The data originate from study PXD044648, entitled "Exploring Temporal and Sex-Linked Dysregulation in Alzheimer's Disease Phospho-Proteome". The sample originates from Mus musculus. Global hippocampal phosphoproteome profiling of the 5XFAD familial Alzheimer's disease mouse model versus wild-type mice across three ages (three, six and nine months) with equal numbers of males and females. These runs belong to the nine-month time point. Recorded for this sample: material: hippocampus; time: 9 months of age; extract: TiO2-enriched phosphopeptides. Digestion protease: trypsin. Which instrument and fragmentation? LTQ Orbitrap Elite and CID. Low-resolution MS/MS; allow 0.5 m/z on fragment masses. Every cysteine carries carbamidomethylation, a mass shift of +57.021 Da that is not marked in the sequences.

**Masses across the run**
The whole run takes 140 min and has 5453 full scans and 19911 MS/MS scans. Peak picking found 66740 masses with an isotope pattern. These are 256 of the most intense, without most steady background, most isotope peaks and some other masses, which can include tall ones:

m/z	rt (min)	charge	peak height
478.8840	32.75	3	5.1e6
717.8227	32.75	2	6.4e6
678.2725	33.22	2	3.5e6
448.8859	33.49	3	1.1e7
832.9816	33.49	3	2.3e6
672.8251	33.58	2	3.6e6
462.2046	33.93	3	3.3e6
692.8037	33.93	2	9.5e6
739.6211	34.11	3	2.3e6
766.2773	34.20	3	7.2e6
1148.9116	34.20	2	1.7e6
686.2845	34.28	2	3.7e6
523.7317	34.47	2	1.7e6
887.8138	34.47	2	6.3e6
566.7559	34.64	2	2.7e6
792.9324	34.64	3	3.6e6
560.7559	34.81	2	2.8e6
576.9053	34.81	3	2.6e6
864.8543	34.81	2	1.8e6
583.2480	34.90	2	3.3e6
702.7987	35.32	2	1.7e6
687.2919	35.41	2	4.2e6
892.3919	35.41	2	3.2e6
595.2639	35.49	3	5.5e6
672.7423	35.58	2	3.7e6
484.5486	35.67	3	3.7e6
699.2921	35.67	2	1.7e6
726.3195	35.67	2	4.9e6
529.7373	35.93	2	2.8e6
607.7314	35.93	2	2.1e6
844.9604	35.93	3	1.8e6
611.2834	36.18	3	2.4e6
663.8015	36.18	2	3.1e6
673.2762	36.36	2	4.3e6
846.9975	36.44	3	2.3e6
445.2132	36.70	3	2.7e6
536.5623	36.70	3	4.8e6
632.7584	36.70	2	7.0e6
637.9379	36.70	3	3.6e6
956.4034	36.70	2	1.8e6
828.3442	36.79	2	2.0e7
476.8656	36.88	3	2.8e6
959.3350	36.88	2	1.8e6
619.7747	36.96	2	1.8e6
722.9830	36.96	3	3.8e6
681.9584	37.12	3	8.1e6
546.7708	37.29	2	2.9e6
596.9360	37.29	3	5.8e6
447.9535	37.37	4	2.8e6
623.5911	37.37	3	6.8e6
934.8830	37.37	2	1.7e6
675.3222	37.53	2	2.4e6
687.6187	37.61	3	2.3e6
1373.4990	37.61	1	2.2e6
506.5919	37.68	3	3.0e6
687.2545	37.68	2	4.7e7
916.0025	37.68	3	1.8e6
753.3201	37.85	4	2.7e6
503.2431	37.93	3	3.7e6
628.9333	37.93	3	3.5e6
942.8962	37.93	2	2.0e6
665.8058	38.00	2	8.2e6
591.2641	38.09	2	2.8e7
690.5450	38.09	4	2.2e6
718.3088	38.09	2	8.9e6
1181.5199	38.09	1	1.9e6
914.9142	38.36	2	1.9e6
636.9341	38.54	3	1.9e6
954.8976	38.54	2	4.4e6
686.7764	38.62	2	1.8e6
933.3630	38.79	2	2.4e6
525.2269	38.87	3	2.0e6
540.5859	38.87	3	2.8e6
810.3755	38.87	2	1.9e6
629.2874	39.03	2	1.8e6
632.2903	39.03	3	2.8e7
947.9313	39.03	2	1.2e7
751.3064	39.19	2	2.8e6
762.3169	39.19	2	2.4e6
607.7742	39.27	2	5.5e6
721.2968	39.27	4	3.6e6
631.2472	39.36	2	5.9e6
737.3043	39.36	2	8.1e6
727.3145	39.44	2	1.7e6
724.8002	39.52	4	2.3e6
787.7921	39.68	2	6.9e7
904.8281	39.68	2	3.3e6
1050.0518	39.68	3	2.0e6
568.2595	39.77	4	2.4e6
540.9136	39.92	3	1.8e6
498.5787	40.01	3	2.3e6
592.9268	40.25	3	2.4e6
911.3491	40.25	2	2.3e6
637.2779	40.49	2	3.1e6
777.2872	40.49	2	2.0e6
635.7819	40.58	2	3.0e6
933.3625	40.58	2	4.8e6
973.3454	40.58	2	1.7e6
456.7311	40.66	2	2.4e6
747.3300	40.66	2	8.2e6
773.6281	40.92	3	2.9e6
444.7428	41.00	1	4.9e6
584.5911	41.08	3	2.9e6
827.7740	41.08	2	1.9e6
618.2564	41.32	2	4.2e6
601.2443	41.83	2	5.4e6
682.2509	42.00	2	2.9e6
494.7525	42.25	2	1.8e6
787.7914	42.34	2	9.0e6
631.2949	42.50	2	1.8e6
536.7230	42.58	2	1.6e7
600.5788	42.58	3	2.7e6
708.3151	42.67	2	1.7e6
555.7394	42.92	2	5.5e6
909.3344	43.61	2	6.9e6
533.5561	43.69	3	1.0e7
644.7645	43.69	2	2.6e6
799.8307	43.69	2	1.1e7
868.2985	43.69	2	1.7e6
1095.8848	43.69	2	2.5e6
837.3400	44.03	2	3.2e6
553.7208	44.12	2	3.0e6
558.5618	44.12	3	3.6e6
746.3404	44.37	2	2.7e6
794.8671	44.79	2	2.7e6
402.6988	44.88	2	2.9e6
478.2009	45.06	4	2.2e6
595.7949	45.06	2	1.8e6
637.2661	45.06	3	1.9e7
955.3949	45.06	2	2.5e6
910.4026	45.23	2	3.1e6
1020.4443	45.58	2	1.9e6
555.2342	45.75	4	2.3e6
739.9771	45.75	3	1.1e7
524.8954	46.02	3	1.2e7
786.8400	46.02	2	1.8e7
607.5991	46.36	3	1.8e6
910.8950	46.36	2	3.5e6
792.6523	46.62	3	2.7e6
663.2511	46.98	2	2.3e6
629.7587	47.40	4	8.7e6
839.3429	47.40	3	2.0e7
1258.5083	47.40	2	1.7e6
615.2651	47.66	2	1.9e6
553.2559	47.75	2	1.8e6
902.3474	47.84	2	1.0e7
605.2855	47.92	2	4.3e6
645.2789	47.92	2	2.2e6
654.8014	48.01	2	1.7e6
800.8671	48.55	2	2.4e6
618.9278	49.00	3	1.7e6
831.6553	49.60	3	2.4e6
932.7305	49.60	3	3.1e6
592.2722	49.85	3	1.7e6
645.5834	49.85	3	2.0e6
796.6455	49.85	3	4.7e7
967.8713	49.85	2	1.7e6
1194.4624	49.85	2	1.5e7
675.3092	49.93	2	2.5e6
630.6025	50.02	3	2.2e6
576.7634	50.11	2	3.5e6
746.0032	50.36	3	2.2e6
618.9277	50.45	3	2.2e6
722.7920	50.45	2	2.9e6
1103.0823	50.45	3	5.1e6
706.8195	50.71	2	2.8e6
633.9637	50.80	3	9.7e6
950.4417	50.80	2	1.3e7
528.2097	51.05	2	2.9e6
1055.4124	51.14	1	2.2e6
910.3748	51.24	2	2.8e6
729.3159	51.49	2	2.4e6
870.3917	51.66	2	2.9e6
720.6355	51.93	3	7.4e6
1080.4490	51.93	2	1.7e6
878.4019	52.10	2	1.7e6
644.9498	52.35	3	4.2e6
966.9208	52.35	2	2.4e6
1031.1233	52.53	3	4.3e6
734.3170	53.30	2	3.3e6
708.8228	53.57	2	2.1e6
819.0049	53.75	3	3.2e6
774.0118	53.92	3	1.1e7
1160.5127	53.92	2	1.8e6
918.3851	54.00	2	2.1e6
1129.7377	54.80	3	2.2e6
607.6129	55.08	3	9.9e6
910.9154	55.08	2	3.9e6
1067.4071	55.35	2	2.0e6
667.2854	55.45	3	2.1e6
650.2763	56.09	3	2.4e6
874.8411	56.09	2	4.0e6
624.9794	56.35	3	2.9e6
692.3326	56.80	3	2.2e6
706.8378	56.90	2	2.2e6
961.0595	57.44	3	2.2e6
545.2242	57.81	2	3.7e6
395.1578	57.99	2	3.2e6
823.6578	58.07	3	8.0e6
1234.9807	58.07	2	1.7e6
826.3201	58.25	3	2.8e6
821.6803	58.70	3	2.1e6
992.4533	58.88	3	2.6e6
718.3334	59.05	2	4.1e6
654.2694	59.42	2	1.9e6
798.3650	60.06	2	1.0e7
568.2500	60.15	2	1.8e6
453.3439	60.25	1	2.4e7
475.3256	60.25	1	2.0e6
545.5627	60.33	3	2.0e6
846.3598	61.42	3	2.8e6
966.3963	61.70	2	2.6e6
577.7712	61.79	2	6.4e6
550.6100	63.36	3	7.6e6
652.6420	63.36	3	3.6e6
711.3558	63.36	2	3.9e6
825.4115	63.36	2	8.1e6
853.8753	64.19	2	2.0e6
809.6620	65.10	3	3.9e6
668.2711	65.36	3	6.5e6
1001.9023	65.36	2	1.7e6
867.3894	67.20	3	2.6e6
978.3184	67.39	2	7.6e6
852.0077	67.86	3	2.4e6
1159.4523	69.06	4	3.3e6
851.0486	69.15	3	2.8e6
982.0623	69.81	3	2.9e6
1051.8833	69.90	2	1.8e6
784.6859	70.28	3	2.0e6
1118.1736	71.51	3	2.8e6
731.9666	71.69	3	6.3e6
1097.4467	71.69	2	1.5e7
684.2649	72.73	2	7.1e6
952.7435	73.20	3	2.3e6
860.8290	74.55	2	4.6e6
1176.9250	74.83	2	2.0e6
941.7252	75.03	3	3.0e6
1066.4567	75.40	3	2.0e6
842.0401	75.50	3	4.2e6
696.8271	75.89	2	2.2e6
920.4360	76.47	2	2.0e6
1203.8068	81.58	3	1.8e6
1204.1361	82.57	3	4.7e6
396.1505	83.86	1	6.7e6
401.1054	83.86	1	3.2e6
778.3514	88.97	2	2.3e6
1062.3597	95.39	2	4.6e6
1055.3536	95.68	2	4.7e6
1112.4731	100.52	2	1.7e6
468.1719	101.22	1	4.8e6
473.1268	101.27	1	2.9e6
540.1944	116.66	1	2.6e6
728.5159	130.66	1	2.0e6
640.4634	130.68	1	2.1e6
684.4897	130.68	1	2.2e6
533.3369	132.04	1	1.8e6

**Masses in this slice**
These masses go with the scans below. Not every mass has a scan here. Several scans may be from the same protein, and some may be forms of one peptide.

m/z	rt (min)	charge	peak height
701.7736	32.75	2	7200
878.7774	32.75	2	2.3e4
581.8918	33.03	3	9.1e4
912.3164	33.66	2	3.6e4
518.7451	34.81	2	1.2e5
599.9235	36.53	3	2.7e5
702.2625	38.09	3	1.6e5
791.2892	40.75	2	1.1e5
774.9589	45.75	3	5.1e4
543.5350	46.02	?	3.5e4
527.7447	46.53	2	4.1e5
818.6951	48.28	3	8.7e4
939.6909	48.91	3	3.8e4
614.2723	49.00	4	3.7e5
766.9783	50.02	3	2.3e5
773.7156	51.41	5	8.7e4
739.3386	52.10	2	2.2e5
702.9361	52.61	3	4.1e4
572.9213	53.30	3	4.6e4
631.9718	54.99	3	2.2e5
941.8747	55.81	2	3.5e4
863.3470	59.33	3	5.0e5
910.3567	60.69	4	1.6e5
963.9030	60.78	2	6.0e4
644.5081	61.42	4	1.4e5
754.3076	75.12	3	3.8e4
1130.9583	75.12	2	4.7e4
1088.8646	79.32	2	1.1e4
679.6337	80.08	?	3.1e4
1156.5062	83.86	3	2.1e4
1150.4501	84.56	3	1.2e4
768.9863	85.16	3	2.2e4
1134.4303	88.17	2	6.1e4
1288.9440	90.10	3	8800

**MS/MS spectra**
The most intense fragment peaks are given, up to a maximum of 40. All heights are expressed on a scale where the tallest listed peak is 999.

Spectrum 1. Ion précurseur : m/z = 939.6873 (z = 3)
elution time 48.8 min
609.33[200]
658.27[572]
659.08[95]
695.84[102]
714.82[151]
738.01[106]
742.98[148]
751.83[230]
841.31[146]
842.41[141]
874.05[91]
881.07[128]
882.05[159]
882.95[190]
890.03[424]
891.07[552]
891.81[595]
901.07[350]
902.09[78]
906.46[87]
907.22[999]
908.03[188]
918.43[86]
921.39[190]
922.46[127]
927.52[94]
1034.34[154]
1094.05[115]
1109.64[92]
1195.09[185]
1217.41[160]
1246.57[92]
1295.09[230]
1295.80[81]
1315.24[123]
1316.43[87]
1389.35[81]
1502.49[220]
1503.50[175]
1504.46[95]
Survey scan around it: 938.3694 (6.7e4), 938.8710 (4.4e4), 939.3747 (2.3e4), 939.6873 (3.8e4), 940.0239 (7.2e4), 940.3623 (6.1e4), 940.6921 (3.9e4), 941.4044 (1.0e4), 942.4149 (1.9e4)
Ion assignments:
y11	1315.24
y11^2	658.27
y12^2 +L	714.82
y20^2	1094.05
y22^2 +SD	1195.09
y24^2 +SL	1295.09
b14	1389.35
b15 +L	1502.49
b15-H2O^2	742.98
b12^2 or y11-H3PO4^2	609.33
b15^2 or y14-H3PO4^2	751.83
b12 or y11-H3PO4	1217.41
precursor-H3PO4^3	907.22
y11 13C	1316.43
b15 13C	1503.50
Candidate sequences: {"VESLSDGSSHM(ox)AGDLPS(ph)DEDEGEDDK": "tentative"}

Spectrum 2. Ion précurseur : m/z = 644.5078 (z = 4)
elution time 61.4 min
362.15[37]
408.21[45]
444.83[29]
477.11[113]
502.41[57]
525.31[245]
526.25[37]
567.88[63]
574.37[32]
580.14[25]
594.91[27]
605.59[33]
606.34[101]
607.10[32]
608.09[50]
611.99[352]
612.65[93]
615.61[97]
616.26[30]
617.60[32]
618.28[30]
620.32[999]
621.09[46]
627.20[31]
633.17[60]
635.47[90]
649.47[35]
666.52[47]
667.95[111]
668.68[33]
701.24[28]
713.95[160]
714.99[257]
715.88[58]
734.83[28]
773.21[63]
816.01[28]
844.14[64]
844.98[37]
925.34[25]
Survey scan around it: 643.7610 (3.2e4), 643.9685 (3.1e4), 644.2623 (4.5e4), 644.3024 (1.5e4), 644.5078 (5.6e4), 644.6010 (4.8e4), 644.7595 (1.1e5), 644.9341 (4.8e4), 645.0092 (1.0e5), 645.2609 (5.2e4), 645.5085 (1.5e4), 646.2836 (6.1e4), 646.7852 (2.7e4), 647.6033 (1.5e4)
Ion assignments:
y11^2	666.52
y12^2 +P	714.99
y12^3	477.11
b5	611.99
b10-H3PO4^2	525.31
precursor-H3PO4^4	620.32
Candidate sequences: {"S(ph)EDTVPEAAS(ph)PPPSQGQHYFDR": "tentative", "SEDT(ph)VPEAAS(ph)PPPSQGQHYFDR": "doubtful"}

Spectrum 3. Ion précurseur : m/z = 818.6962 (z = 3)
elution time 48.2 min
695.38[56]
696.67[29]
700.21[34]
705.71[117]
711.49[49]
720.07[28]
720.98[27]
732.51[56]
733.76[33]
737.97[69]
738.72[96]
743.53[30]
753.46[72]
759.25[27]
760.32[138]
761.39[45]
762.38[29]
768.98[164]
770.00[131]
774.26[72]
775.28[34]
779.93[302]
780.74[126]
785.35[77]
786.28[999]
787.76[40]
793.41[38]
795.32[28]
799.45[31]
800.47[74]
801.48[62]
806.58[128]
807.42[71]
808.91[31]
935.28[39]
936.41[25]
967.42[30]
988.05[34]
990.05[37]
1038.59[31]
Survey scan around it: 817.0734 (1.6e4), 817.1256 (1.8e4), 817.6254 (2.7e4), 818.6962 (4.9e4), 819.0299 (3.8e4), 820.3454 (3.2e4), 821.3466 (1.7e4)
Ion assignments:
y8	967.42
y13^2	760.32
y20^3	738.72
y14-H3PO4^2	768.98
b14-H3PO4^2	695.38
precursor-H3PO4^3	786.28
Candidate sequences: {"LQHTGPADDGATRS(ph)PSIDS(ph)IQK": "tentative", "LQHTGPADDGATRS(ph)PS(ph)IDSIQK": "doubtful", "LQHTGPADDGAT(ph)RSPSIDS(ph)IQK": "doubtful"}

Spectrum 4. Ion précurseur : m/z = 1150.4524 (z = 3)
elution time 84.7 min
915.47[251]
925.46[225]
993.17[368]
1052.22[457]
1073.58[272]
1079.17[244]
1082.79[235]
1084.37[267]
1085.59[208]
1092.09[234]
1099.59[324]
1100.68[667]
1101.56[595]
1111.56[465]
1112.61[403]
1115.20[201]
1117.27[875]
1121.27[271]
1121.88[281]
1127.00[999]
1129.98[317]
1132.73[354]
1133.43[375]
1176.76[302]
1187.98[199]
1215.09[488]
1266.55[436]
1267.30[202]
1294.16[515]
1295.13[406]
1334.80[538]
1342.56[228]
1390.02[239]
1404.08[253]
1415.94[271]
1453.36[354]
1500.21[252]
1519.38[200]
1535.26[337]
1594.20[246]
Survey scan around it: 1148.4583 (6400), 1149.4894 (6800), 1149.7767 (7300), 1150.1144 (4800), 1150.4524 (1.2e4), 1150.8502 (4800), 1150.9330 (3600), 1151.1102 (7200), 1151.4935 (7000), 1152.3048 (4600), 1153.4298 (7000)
Ion assignments: none made
Candidate sequences: not identified

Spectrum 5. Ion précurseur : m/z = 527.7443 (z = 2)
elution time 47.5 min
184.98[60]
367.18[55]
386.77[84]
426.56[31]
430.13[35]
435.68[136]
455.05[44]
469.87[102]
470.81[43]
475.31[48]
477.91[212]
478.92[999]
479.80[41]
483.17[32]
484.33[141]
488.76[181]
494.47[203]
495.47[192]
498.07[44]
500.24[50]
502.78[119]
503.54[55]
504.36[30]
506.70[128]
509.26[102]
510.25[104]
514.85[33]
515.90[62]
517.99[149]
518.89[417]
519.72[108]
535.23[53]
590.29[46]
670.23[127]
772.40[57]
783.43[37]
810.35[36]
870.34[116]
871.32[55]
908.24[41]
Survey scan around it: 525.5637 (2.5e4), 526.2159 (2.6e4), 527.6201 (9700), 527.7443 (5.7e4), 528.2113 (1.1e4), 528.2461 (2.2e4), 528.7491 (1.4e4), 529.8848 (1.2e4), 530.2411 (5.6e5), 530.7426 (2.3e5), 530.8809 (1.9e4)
Ion assignments:
y5	670.23
y6 +I	783.43
y7 +S	870.34
y8^2 +P	484.33
b2 +SP	184.98
b5 +SID	500.24
b8 +S(ph)IQ	908.24
y7-H3PO4	772.40
y7-H3PO4^2	386.77
b4-H2O	367.18
b8-H3PO4	810.35
y7^2 or y8-H3PO4^2	435.68
precursor-H3PO4^2	478.92
precursor-H2O^2	518.89
y7 13C	871.32
Candidate sequences: {"SPSIDS(ph)IQK": "fairly confident", "SPS(ph)IDSIQK": "doubtful"}

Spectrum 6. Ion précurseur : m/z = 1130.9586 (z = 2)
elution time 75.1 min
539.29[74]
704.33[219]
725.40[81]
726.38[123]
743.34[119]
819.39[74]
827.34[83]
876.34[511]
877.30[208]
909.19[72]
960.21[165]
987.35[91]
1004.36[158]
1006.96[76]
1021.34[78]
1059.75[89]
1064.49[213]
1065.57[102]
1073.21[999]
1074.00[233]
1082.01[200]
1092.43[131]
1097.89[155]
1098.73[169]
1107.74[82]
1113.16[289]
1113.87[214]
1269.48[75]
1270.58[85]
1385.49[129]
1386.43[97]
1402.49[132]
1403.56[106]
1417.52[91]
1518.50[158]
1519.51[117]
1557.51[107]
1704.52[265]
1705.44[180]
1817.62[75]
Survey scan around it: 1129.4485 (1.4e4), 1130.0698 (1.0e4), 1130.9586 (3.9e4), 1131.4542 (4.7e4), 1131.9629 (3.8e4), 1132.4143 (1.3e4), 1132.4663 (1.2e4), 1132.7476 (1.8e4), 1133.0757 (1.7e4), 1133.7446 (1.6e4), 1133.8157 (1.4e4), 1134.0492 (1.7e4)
Ion assignments:
y6	704.33
y7 +D	819.39
y8 +G	876.34
y9 +Q	1004.36
y12 +S(ph)DM	1417.52
y13 +T	1518.50
y14 +W	1704.52
y15 +L	1817.62
y15^2	909.19
y18^2 +NLT	1073.21
b6	743.34
b11	1385.49
b13 +GD	1557.51
y9-NH3	987.35
y18-H2O^2	1064.49
b5-H2O	539.29
b6-H2O	725.40
b6-NH3	726.38
b7-NH3	827.34
precursor-H3PO4^2	1082.01
y8 13C	877.30
b11 13C	1386.43
y13 13C	1519.51
y14 13C	1705.44
Candidate sequences: {"DNLTLWTS(ph)DMQGDGEEQNK": "confident"}

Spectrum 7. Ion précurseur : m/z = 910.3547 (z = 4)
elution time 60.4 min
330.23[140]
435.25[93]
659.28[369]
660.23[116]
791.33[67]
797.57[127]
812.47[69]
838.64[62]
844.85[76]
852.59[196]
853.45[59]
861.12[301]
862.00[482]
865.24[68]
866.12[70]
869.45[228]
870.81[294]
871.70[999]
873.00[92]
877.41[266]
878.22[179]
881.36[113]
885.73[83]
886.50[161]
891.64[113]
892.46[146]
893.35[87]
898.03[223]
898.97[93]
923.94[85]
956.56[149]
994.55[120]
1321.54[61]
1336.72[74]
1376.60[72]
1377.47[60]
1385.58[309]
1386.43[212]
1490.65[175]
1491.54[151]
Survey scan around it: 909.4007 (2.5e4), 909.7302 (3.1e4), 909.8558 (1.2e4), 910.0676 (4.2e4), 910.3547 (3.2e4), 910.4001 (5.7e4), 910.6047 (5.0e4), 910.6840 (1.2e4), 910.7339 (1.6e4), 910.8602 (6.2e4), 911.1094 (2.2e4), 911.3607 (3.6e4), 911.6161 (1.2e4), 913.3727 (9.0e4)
Ion assignments: none made
Candidate sequences: no reliable match

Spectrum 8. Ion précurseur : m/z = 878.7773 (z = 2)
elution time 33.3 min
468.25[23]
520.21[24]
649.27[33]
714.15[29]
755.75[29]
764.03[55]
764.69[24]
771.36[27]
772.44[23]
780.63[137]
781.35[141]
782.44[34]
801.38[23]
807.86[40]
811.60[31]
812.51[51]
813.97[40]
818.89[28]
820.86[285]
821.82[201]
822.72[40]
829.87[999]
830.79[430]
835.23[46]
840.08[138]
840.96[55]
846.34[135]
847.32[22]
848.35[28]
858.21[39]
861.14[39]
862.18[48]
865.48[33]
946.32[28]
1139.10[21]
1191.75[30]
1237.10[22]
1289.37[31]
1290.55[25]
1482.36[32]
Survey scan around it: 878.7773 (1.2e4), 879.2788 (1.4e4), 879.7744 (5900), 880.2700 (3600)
Ion assignments:
y4	520.21
y5 +E	649.27
y7 +SE	865.48
y10 +S(ph)EQ	1289.37
b5	468.25
b7 +S(ph)E	764.03
b11	1237.10
y7-NH3	848.35
y14-H3PO4^2	801.38
precursor-H3PO4^2	829.87
y10 13C	1290.55
Candidate sequences: {"GGGS(ph)ES(ph)EQSEEEDEK": "tentative", "GGGS(ph)ESEQS(ph)EEEDEK": "tentative"}

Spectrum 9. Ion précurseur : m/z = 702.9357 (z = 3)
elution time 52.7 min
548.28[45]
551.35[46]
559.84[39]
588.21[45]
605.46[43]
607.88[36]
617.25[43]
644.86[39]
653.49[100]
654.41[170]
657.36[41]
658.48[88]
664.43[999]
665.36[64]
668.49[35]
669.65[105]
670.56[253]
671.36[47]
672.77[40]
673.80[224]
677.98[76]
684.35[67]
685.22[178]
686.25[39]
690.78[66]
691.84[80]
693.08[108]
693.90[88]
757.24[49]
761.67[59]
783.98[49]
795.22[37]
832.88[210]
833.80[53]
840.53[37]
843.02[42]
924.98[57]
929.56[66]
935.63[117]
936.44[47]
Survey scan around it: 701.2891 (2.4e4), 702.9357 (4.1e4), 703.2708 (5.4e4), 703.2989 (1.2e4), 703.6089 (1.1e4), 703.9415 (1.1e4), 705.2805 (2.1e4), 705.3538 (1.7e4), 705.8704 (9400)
Ion assignments:
y9^2	548.28
y12^2 +GDD	691.84
y14^2 +S(ph)D	832.88
y16^2 +AL	924.98
b11^2	658.48
b7-H3PO4	684.35
precursor-H3PO4^3	670.56
Candidate sequences: {"EEALS(ph)DGDDFRDSPADCK": "tentative", "EEALSDGDDFRDS(ph)PADCK": "tentative"}

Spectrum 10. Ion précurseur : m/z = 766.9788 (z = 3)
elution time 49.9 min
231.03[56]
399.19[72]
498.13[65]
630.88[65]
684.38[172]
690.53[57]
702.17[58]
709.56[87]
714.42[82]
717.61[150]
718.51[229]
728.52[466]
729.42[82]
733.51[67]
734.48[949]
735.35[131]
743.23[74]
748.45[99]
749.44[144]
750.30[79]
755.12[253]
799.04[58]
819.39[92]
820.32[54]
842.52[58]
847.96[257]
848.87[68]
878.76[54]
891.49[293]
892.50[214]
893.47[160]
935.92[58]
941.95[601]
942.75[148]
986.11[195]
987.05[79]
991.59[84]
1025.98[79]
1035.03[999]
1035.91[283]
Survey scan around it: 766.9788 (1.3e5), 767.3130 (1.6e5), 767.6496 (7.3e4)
Ion assignments:
y4	498.13
y11^2	630.88
y12^2 +S(ph)	714.42
y14^2 +PL	819.39
y15^2 +G	847.96
y16^2 +S	891.49
y17^2 +T	941.95
y18^2 +V	991.59
y19^2 +S	1035.03
y19^3	690.53
y20^3 +E	733.51
b2 +TE	231.03
y15-H3PO4^2	799.04
y16-H3PO4^2	842.52
y19-H3PO4^2	986.11
y19-H2O^2	1025.98
b4-H2O	399.19
b18-H3PO4^2	935.92
precursor-H3PO4^3	734.48
Candidate sequences: {"TESVTSGPLS(ph)PEGS(ph)PSKS(ph)PSK": "tentative", "TESVTSGPLS(ph)PEGS(ph)PSKSPS(ph)K": "doubtful", "TESVTSGPLS(ph)PEGSPS(ph)KS(ph)PSK": "doubtful", "TESVTSGPLS(ph)PEGSPSKS(ph)PS(ph)K": "doubtful"}

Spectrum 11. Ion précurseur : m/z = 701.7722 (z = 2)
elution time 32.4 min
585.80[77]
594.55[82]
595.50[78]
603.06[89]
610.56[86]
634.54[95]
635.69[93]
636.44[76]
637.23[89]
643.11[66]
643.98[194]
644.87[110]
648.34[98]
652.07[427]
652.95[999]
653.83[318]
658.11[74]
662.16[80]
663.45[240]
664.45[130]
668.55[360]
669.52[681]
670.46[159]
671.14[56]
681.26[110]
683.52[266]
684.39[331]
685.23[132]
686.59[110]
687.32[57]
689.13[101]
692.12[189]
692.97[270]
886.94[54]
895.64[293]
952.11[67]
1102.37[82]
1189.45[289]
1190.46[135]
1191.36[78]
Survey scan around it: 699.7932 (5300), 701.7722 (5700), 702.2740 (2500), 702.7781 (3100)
Ion assignments:
y5	648.34
y9	1102.37
y10 +S	1189.45
y6-H2O	687.32
b6-NH3	681.26
precursor-H3PO4^2	652.95
precursor-H2O^2	692.97
Candidate sequences: {"NVST(ph)ESGENEEK": "tentative", "NVSTES(ph)GENEEK": "doubtful", "NVS(ph)TESGENEEK": "doubtful"}

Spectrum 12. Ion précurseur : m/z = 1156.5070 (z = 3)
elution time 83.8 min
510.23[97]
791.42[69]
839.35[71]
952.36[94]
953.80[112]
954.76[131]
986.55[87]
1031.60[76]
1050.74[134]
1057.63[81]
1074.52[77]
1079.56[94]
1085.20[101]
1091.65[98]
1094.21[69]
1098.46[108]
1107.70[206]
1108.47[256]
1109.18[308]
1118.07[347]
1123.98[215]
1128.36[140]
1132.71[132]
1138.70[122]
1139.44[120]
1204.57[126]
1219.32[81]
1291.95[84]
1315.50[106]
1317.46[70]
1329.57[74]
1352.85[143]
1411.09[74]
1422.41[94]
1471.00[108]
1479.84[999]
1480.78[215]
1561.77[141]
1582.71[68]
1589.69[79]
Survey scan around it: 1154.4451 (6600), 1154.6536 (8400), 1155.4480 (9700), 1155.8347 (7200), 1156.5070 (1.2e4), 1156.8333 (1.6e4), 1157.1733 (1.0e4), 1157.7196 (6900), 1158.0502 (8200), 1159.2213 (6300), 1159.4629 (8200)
Ion assignments:
y7	839.35
y8 +L	952.36
y14^2	791.42
y17^2 +PPM	953.80
b5	510.23
b10	1031.60
b11 +P	1128.36
y24^2 or y25-H3PO4^2	1352.85
Candidate sequences: {"DLPAIPGVTS(ph)PTSDEPPMQASQSQLPSS(ph)PEDK as its M+1 isotope": "tentative", "DLPAIPGVTS(ph)PTSDEPPMQASQSQLPS(ph)SPEDK as its M+1 isotope": "doubtful", "DLPAIPGVT(ph)SPTSDEPPMQASQSQLPSS(ph)PEDK as its M+1 isotope": "doubtful"}

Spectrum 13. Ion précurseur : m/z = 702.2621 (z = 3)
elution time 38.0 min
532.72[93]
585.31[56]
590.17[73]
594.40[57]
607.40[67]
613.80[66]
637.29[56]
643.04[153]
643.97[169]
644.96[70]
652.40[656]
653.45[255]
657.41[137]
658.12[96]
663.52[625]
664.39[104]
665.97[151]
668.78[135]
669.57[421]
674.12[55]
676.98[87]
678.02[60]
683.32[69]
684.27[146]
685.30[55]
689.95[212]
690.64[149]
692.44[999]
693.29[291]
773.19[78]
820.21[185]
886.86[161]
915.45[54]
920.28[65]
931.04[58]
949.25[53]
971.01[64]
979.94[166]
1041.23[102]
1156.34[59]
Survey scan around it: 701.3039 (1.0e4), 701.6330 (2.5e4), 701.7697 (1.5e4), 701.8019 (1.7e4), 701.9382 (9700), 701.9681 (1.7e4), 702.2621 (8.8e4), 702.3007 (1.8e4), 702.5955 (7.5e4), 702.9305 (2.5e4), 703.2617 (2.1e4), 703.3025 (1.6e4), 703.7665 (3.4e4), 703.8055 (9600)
Ion assignments:
y5	590.17
y7 +DD	820.21
y8 +E	949.25
y9^2 +D	532.72
b10	1041.23
b11 +D	1156.34
b12^2 +E	643.04
b16^2	886.86
b17^2 +G	915.45
b18^2 +E	979.94
b12-H3PO4^2	594.40
b15-H3PO4^2	773.19
precursor-H3PO4^3	669.57
Candidate sequences: {"PGVTS(ph)TSDSEDEDDQEGEK": "doubtful", "PGVT(ph)STSDSEDEDDQEGEK": "doubtful", "PGVTSTS(ph)DSEDEDDQEGEK": "doubtful", "PGVTST(ph)SDSEDEDDQEGEK": "doubtful"}

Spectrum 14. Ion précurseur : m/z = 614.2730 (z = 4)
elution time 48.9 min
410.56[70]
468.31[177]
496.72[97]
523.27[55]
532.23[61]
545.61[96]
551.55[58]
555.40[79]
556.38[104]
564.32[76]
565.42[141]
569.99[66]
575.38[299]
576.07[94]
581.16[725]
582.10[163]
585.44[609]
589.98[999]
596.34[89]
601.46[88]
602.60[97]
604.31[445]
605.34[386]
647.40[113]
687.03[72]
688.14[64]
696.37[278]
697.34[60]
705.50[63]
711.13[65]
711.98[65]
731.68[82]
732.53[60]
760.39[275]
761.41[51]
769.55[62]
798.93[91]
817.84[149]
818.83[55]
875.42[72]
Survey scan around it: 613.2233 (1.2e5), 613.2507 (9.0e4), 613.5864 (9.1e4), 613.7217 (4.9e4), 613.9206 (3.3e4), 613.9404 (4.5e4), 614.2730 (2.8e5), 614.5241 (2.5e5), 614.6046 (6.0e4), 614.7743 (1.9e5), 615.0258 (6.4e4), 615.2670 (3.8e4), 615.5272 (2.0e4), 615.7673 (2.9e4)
Ion assignments:
y4	555.40
y11^2	696.37
y12^2 +A	731.68
y13^2 +G	760.39
y14^2 +D	817.84
y15^2 +D	875.42
b7	705.50
b9^2 +DD	468.31
b11^2 +GA	532.23
y11-H3PO4^2	647.40
b10^2 or b14^3	496.72
precursor-H3PO4^4	589.98
Candidate sequences: {"LQHTGPADDGATRS(ph)PSIDS(ph)IQK": "doubtful", "LQHTGPADDGATRS(ph)PS(ph)IDSIQK": "doubtful", "LQHTGPADDGATRSPS(ph)IDS(ph)IQK": "doubtful", "LQHTGPADDGAT(ph)RS(ph)PSIDSIQK": "doubtful"}

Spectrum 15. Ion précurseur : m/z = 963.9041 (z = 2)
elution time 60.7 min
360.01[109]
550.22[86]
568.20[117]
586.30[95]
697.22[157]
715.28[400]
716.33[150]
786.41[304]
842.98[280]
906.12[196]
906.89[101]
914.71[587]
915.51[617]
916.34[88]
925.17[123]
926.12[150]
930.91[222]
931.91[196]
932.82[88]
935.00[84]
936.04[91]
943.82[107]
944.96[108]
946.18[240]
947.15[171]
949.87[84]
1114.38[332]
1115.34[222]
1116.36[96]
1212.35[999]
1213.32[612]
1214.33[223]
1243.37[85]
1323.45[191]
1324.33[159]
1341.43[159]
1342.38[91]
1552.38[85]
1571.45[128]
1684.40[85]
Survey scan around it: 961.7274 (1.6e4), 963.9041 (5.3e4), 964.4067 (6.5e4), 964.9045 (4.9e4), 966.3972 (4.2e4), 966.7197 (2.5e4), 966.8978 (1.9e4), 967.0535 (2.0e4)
Ion assignments:
y9	1115.34
y10 +P	1212.35
y11 +E	1341.43
y13 +TE	1571.45
y13^2	786.41
y14^2 +I	842.98
b5	586.30
b6 +E	715.28
y10-H3PO4	1114.38
y11-H3PO4	1243.37
y11-H2O	1323.45
b5-H2O	568.20
b6-H2O	697.22
precursor-H3PO4^2	914.71
b6 13C	716.33
y9 13C	1116.36
y10 13C	1213.32
y11-H2O 13C	1324.33
y11 13C	1342.38
Candidate sequences: {"EIITEEPS(ph)EEEADMPK": "fairly confident"}

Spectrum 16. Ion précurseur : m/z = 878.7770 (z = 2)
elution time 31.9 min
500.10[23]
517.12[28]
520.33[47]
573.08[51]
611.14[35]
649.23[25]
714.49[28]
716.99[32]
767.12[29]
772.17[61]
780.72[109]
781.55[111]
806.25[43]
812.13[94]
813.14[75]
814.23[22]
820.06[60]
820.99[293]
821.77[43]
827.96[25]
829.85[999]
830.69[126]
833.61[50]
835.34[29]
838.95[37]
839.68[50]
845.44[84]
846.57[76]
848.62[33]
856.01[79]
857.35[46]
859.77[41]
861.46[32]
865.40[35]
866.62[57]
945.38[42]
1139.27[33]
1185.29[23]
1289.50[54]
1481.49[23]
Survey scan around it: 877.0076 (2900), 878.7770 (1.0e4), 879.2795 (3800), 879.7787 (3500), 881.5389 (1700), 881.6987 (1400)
Ion assignments:
y4	520.33
y5 +E	649.23
y7 +S(ph)E	945.38
y10 +SEQ	1289.50
b8	812.13
b13	1481.49
b8-H3PO4	714.49
b11-H3PO4	1139.27
precursor-H3PO4^2	829.85
Candidate sequences: {"GGGS(ph)ESEQS(ph)EEEDEK": "leaning", "GGGSES(ph)EQS(ph)EEEDEK": "doubtful"}

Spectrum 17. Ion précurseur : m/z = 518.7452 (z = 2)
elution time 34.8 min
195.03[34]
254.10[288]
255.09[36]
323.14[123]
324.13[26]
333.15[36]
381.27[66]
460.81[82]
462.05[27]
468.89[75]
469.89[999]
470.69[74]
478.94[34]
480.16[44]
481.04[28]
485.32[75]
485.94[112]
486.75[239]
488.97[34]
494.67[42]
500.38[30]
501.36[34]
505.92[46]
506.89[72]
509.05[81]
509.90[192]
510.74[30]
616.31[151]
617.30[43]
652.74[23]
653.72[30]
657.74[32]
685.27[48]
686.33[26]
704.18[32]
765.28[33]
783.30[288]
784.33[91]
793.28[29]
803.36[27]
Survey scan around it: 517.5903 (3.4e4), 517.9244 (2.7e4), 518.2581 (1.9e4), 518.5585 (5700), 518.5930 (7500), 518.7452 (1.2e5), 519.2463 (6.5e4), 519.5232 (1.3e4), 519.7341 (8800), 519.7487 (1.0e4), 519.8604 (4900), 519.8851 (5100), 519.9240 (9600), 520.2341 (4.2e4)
Ion assignments:
y3 +VSK	333.15
y6 +PGE	616.31
y7 +S(ph)	783.30
b2 +RP	254.10
b6	704.18
b7 +V	803.36
y7-H3PO4	685.27
y7-H2O	765.28
b3-H3PO4	323.14
precursor-H3PO4^2	469.89
precursor-H2O^2	509.90
y6 13C	617.30
y7 13C	784.33
Candidate sequences: {"RPS(ph)PGEVSK": "confident"}

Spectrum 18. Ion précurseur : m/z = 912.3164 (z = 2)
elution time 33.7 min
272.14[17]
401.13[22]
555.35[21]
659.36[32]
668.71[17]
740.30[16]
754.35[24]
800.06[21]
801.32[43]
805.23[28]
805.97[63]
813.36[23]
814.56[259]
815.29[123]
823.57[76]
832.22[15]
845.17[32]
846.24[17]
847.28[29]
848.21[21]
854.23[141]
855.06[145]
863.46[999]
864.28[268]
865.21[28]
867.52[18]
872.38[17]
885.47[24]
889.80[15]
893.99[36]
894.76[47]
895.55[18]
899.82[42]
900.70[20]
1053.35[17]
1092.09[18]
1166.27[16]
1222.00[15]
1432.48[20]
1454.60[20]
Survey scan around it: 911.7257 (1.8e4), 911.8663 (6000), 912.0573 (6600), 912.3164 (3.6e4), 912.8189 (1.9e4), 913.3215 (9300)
Ion assignments:
y2 +PR	272.14
y3 +E	401.13
y5 +EE	659.36
y11	1432.48
b6	754.35
y7-H2O	885.47
b12-H3PO4	1454.60
precursor-H3PO4^2	863.46
Candidate sequences: {"HSS(ph)PHQS(ph)EDEEEPR": "fairly confident", "HS(ph)SPHQS(ph)EDEEEPR": "doubtful"}

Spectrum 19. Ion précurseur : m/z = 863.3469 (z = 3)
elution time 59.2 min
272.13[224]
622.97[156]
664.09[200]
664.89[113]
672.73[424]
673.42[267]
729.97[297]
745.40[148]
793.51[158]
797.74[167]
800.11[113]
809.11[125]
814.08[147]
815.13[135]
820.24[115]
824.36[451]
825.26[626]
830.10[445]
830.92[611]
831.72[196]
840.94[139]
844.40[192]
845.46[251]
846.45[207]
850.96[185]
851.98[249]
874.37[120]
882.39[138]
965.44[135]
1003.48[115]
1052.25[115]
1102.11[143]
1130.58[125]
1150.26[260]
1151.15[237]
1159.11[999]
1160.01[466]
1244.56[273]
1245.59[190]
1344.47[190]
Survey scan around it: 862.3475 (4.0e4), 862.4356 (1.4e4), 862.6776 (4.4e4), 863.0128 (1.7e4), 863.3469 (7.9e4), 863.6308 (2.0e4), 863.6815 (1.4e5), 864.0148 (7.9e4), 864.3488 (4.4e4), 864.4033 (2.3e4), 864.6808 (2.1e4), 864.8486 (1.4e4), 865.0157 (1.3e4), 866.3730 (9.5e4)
Ion assignments:
y2 +PR	272.13
y6	745.40
y7 +E	874.37
y8 +E	1003.48
y11 +PDE	1344.47
y11^2	672.73
y12^2 +N	729.97
b7	882.39
b9 +TF	1130.58
b10 +N	1244.56
b10^2	622.97
b13^2 +PDE	793.51
b19^2	1159.11
b8-H2O	965.44
b14-H3PO4^2	809.11
precursor-H3PO4^3	830.92
b10 13C	1245.59
Candidate sequences: {"RVS(ph)VCAETFNPDEEEEDNDPR": "leaning", "RVSVCAET(ph)FNPDEEEEDNDPR": "doubtful"}

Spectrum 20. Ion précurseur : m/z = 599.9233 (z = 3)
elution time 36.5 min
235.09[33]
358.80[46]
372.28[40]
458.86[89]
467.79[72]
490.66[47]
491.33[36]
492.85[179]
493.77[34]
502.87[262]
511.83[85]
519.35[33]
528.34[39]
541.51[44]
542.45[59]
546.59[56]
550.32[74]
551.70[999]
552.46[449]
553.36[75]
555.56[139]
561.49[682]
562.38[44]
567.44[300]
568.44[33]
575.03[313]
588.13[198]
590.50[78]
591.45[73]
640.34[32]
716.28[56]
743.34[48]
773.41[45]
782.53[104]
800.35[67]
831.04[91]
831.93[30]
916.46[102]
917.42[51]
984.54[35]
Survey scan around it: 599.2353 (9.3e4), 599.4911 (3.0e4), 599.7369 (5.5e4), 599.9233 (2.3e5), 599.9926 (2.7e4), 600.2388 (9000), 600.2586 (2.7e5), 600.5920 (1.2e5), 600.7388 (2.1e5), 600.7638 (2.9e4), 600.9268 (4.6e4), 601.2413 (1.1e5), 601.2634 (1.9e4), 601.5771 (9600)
Ion assignments:
y7	743.34
y7^2	372.28
y8 +G	800.35
y10 +PS	984.54
y10^2	492.85
y15^2	782.53
y16^2 +P	831.04
b2 +HP	235.09
b7-H3PO4	716.28
b7-H3PO4^2	358.80
b9-H2O^2	490.66
precursor-H3PO4^3	567.44
Candidate sequences: {"HPSHSTS(ph)PSGPGDEVAR": "tentative", "HPSHS(ph)TSPSGPGDEVAR": "doubtful", "HPS(ph)HSTSPSGPGDEVAR": "doubtful", "HPSHST(ph)SPSGPGDEVAR": "doubtful"}

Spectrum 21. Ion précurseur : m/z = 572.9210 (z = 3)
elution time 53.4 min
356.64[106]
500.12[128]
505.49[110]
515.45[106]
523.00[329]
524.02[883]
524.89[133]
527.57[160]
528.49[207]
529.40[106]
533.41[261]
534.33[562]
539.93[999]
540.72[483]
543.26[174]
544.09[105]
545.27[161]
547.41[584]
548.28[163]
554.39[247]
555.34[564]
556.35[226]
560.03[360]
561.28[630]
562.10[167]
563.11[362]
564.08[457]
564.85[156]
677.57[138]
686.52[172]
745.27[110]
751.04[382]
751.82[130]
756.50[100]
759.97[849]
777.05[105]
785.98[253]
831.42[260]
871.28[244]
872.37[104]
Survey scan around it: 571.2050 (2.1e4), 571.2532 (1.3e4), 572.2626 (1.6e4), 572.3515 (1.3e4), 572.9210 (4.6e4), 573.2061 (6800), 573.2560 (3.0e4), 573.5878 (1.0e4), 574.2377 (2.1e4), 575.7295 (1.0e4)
Ion assignments:
y6	756.50
y7 +D	871.28
y8^2 +Q	500.12
y12^2	759.97
b13^2	785.98
b13-H2O^2	777.05
y11^2 or b12-H3PO4^2	686.52
precursor-H3PO4^3	539.93
y7 13C	872.37
Candidate sequences: {"VVFENEQDNNS(ph)LTK": "leaning", "VVFENEQDNNSLT(ph)K": "doubtful"}

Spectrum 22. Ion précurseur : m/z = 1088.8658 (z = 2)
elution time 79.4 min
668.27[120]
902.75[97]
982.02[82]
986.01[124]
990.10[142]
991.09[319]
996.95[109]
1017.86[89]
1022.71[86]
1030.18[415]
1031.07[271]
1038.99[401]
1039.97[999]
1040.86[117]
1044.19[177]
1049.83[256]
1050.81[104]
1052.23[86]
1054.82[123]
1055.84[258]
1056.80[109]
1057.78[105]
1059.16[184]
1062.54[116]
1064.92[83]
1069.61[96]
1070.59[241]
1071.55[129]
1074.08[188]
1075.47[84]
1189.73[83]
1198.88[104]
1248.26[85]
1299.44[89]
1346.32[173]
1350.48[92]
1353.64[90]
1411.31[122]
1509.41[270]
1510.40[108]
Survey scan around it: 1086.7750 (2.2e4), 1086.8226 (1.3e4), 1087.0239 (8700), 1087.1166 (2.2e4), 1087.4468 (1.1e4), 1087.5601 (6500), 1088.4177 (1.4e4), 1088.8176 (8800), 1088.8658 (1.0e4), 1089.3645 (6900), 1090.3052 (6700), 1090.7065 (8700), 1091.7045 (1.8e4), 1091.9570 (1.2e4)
Ion assignments:
y10	1346.32
y11 +Y	1509.41
b5	668.27
y10-H3PO4	1248.26
y11-H3PO4	1411.31
b8-H2O	1075.47
precursor-H3PO4^2	1039.97
y11 13C	1510.40
Candidate sequences: {"FYDEIYFDS(ph)DS(ph)EDEDK": "fairly confident"}

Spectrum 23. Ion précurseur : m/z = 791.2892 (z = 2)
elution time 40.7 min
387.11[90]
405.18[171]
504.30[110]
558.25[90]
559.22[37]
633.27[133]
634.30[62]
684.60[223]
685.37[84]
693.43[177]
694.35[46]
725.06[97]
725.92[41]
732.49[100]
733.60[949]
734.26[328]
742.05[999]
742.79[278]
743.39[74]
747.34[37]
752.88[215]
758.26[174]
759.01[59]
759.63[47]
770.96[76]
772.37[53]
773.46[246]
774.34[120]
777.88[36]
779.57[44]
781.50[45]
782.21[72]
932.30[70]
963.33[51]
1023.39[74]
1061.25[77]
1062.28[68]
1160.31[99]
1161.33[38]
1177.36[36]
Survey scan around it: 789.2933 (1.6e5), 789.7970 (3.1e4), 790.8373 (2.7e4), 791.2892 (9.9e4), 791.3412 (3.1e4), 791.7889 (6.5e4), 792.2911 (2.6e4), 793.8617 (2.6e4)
Ion assignments:
y3 +EEK	405.18
y4 +V	504.30
y5 +E	633.27
y6 +V	732.49
b10	1177.36
y3-H2O	387.11
b8-NH3	932.30
b9-NH3	1061.25
b10-NH3	1160.31
precursor-H3PO4^2	742.05
precursor-H2O^2	782.21
y5 13C	634.30
b10-NH3 13C	1161.33
Candidate sequences: {"QSNAS(ph)S(ph)DVEVEEK": "doubtful", "QS(ph)NASS(ph)DVEVEEK": "doubtful", "QS(ph)NAS(ph)SDVEVEEK": "doubtful"}

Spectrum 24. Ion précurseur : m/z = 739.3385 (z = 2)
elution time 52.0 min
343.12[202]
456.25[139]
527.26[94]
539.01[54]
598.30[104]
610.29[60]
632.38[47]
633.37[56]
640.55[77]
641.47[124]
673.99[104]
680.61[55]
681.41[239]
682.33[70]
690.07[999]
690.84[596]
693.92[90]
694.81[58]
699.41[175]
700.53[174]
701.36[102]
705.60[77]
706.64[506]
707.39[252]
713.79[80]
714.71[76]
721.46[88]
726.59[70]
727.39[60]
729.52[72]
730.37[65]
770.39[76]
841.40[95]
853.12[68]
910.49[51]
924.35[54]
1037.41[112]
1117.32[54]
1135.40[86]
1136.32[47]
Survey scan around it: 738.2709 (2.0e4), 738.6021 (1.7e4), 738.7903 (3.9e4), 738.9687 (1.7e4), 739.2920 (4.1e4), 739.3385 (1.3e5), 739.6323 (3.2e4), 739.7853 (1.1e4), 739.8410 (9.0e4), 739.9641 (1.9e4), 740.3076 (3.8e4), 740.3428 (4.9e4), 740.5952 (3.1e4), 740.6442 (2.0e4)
Ion assignments:
y3 +PAR	343.12
y4 +L	456.25
y5 +A	527.26
y6 +A	598.30
y7 +T	699.41
y8 +A	770.39
y9 +A	841.40
b12	1135.40
b6-H3PO4	539.01
b7-H3PO4	610.29
b11-H3PO4	924.35
b12-H3PO4	1037.41
b12-H2O	1117.32
y7-H2O or b8-H3PO4	681.41
precursor-H3PO4^2	690.07
b12 13C	1136.32
Candidate sequences: {"GPGS(ph)EEAATAALPAR": "confident"}

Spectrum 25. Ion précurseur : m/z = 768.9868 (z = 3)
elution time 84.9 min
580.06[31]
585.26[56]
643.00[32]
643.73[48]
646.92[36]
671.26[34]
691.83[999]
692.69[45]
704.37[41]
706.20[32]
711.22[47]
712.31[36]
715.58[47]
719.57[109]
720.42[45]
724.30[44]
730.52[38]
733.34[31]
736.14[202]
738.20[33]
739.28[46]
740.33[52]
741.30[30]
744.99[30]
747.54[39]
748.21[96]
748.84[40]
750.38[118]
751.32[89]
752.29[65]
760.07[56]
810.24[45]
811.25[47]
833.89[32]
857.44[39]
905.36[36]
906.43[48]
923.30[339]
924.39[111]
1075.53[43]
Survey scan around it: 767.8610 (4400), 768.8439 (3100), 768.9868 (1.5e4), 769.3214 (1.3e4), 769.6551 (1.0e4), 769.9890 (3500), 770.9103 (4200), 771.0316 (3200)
Ion assignments: none made
Candidate sequences: unassigned

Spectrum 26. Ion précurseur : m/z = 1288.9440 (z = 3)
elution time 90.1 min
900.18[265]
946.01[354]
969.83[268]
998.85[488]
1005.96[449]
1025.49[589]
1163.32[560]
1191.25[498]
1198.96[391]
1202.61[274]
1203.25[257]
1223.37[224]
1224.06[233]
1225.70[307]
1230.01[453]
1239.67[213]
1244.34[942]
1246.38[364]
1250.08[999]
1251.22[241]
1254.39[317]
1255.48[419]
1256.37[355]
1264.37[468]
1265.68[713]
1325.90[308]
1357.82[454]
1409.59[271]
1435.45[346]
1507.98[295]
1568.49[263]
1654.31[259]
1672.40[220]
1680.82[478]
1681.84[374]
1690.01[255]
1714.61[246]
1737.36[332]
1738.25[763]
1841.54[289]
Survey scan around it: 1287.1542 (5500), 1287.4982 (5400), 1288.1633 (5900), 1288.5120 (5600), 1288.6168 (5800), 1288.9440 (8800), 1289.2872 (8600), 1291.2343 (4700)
Ion assignments: none made
Candidate sequences: no confident match

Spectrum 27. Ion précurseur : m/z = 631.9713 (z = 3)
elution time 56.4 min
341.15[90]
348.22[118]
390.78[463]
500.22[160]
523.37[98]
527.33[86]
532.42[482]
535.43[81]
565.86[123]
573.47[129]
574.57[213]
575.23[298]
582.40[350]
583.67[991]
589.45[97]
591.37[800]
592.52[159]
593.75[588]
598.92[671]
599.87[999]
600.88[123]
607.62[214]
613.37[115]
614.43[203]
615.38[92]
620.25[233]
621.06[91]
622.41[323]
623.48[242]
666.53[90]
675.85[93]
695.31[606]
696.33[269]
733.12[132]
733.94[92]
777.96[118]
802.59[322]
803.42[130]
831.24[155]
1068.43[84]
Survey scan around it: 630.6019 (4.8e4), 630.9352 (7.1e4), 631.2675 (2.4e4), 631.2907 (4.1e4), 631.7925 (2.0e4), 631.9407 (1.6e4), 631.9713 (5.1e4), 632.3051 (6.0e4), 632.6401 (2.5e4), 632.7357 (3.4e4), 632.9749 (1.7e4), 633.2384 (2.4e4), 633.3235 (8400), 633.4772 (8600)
Ion assignments:
y3 +PPK	341.15
y6 +PQE	695.31
y6^2	348.22
y10^2	532.42
b8	831.24
b10^2 +PA	500.22
b11-H2O	1068.43
b12-H2O^2	591.37
precursor-H3PO4^3	598.92
y6 13C	696.33
Candidate sequences: {"SAT(ph)PPPAEPASLPQEPPK": "doubtful", "S(ph)ATPPPAEPASLPQEPPK": "doubtful"}

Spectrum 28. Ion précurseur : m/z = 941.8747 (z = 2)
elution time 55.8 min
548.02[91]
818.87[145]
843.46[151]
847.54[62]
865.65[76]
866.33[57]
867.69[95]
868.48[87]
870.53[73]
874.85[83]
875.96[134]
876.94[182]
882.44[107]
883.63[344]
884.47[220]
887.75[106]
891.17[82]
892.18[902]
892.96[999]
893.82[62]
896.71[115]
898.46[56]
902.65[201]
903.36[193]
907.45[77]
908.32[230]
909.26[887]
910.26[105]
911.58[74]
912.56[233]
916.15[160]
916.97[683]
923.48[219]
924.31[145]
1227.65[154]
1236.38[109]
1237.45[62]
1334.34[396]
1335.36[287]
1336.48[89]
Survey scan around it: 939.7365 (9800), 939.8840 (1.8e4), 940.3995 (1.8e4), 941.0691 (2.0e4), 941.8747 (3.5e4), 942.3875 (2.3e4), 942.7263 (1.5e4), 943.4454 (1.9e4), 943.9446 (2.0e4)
Ion assignments:
y11	1334.34
b5	548.02
b8 +PSD	847.54
y11-H3PO4	1236.38
y15-H3PO4^2	818.87
precursor-H3PO4^2	892.18
y11 13C	1335.36
Candidate sequences: {"FAESLPSDEEGENYS(ph)K as its M+1 isotope": "doubtful", "FAESLPS(ph)DEEGENYSK as its M+1 isotope": "doubtful"}

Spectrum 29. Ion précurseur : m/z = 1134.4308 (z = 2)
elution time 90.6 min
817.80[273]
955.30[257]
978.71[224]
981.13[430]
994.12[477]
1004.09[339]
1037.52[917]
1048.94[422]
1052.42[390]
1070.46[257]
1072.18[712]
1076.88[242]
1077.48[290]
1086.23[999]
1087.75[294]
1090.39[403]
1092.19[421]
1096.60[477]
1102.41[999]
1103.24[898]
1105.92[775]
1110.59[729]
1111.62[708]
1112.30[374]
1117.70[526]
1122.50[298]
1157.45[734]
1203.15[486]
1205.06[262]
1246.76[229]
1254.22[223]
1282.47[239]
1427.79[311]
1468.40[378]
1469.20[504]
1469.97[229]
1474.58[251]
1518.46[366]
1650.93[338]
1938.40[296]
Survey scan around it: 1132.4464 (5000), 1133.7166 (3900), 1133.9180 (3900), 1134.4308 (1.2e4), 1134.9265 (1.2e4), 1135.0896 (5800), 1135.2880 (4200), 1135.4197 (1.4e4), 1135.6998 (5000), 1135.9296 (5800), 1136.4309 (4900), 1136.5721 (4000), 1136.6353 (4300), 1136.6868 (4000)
Ion assignments: none made
Candidate sequences: none found

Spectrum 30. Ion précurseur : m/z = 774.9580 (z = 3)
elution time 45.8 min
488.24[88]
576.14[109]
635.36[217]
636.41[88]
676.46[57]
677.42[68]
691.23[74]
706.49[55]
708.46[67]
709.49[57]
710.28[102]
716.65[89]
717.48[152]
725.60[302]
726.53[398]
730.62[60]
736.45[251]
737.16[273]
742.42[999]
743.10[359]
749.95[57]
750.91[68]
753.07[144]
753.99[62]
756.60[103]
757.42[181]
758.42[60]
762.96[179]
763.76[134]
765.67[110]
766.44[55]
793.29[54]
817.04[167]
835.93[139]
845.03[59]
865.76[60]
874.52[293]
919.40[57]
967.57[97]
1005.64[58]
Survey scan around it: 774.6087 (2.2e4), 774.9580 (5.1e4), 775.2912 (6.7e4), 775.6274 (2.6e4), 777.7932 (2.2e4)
Ion assignments:
y4	488.24
y5 +F	635.36
y6 +A	706.49
y7 +S	793.29
y15^2	817.04
y16^2 +D	874.52
y18^2 +GE	967.57
b6	576.14
b7 +D	691.23
b14^2	708.46
b15^2 +D	765.67
b17^2 +SA	845.03
b15-H3PO4^2	716.65
b17-H2O^2	835.93
precursor-H3PO4^3	742.42
y5 13C	636.41
Candidate sequences: {"ACSAGEDPNGSDS(ph)SDSAFQNAR": "doubtful", "ACSAGEDPNGSDSS(ph)DSAFQNAR": "doubtful", "ACSAGEDPNGS(ph)DSSDSAFQNAR": "doubtful", "ACSAGEDPNGSDSSDS(ph)AFQNAR": "doubtful"}

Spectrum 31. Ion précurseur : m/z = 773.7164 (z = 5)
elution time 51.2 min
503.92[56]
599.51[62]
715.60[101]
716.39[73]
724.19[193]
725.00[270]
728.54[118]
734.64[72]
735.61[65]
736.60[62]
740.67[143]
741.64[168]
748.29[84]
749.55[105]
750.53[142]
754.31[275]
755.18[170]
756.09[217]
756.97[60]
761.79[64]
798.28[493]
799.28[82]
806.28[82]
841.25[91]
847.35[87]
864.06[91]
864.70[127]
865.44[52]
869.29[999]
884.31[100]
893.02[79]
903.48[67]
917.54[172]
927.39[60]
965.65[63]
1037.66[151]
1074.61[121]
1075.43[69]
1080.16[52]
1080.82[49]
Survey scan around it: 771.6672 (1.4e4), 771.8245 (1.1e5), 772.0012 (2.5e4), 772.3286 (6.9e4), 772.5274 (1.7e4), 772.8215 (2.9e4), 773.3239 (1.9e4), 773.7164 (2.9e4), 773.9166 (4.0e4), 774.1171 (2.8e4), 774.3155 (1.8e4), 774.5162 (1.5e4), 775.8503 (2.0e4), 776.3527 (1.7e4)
Ion assignments: none made
Candidate sequences: unassigned

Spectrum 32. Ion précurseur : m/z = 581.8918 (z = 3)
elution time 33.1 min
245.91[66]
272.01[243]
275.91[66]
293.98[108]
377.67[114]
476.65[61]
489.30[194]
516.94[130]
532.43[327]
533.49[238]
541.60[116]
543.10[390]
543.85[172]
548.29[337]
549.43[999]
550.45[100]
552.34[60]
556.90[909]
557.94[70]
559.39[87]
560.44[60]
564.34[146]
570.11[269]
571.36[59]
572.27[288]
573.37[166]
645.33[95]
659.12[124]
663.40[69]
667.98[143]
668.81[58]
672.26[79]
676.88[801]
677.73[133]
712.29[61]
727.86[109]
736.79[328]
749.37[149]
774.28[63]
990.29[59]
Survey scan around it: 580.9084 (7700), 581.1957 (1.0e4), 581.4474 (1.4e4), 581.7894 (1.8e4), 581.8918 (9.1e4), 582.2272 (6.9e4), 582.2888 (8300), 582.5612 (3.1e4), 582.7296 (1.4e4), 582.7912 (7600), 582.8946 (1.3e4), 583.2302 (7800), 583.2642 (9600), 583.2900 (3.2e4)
Ion assignments:
y2 +PR	272.01
y5 +EEE	659.12
y6 +D	774.28
y8 +SE	990.29
y11^2 +PHQ	676.88
b6^2	377.67
b9^2 +SED	543.10
b11^2 +EE	672.26
b12^2 +E	736.79
b3-H3PO4	293.98
b8-H2O^2	476.65
b12-H2O^2	727.86
precursor-H3PO4^3	549.43
Candidate sequences: {"HSS(ph)PHQSEDEEEPR": "leaning", "HS(ph)SPHQSEDEEEPR": "doubtful"}

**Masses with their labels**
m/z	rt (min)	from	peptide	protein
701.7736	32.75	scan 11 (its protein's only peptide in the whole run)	NVST(ph)ESGENEEK (site uncertain)	Spag9 (rests on one peptide)
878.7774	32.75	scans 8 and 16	GGGS(ph)ESEQS(ph)EEEDEK (site uncertain)	Ap3b2
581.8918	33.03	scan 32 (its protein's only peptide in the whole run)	HSS(ph)PHQSEDEEEPR (site uncertain)	Gys1 (rests on one peptide)
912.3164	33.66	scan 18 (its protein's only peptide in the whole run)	HSS(ph)PHQS(ph)EDEEEPR (site uncertain)	Gys1 (rests on one peptide)
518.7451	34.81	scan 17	RPS(ph)PGEVSK	Ppp1r9a
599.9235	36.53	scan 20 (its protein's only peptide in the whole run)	HPSHSTS(ph)PSGPGDEVAR (site uncertain)	Arfip2 (rests on one peptide)
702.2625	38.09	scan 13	PGVTS(ph)TSDSEDEDDQEGEK (only a guess)	Psip1, if the peptide is right
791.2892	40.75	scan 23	QSNAS(ph)S(ph)DVEVEEK (site uncertain)	Psip1
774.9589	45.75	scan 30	ACSAGEDPNGSDS(ph)SDSAFQNAR (site uncertain)	Prickle2
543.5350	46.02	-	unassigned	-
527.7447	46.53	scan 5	SPSIDS(ph)IQK (site uncertain)	Pkp4 (or a close relative)
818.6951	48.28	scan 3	LQHTGPADDGATRS(ph)PSIDS(ph)IQK (only a guess)	Pkp4, if the peptide is right
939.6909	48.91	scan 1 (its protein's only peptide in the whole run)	VESLSDGSSHM(ox)AGDLPS(ph)DEDEGEDDK (uncertain)	Zbtb18, if the peptide is right (rests on one peptide)
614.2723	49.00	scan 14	LQHTGPADDGATRS(ph)PSIDS(ph)IQK (site uncertain)	Pkp4
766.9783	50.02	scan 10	TESVTSGPLS(ph)PEGS(ph)PSKS(ph)PSK (site uncertain)	Add2
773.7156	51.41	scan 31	unassigned	-
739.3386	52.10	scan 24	GPGS(ph)EEAATAALPAR	Ap3b2
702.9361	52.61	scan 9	EEALS(ph)DGDDFRDSPADCK (site uncertain)	Xpc
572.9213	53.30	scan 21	VVFENEQDNNS(ph)LTK (site uncertain)	Bltp1
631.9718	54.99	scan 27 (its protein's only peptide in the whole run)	SAT(ph)PPPAEPASLPQEPPK (only a guess)	G3bp2, if the peptide is right (rests on one peptide)
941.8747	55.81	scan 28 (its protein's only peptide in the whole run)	FAESLPSDEEGENYS(ph)K as its M+1 isotope (only a guess)	Penk, if the peptide is right (rests on one peptide)
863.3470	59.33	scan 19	RVS(ph)VCAETFNPDEEEEDNDPR (site uncertain)	Prkar2a
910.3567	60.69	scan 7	unassigned	-
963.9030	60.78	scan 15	EIITEEPS(ph)EEEADMPK	Ddx21
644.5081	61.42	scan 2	S(ph)EDTVPEAAS(ph)PPPSQGQHYFDR (only a guess)	Add2, if the peptide is right
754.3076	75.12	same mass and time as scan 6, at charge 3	DNLTLWTS(ph)DMQGDGEEQNK	Ywhae
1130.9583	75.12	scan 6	DNLTLWTS(ph)DMQGDGEEQNK	Ywhae
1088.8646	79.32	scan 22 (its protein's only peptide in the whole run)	FYDEIYFDS(ph)DS(ph)EDEDK	Eapp (rests on one peptide)
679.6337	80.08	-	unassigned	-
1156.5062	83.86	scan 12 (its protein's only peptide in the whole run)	DLPAIPGVTS(ph)PTSDEPPMQASQSQLPSS(ph)PEDK as its M+1 isotope (only a guess)	Eif4ebp1, if the peptide is right (rests on one peptide)
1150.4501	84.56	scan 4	unassigned	-
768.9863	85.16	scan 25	unassigned	-
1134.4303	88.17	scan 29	unassigned	-
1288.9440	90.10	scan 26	unassigned	-

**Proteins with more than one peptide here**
- Scans 5 and 14: 2 peptides of Plakophilin-4 (Pkp4, Q68FH0). These scans cover residues 496-517 of its 1190 residues. 1 of the peptides could also come from a close relative. Scan 3 may belong here too.
- Scans 8, 16 and 24: 2 peptides of AP-3 complex subunit beta-2 (Ap3b2, Q9JME5). These scans cover residues 279-293 and 728-742 of its 1082 residues.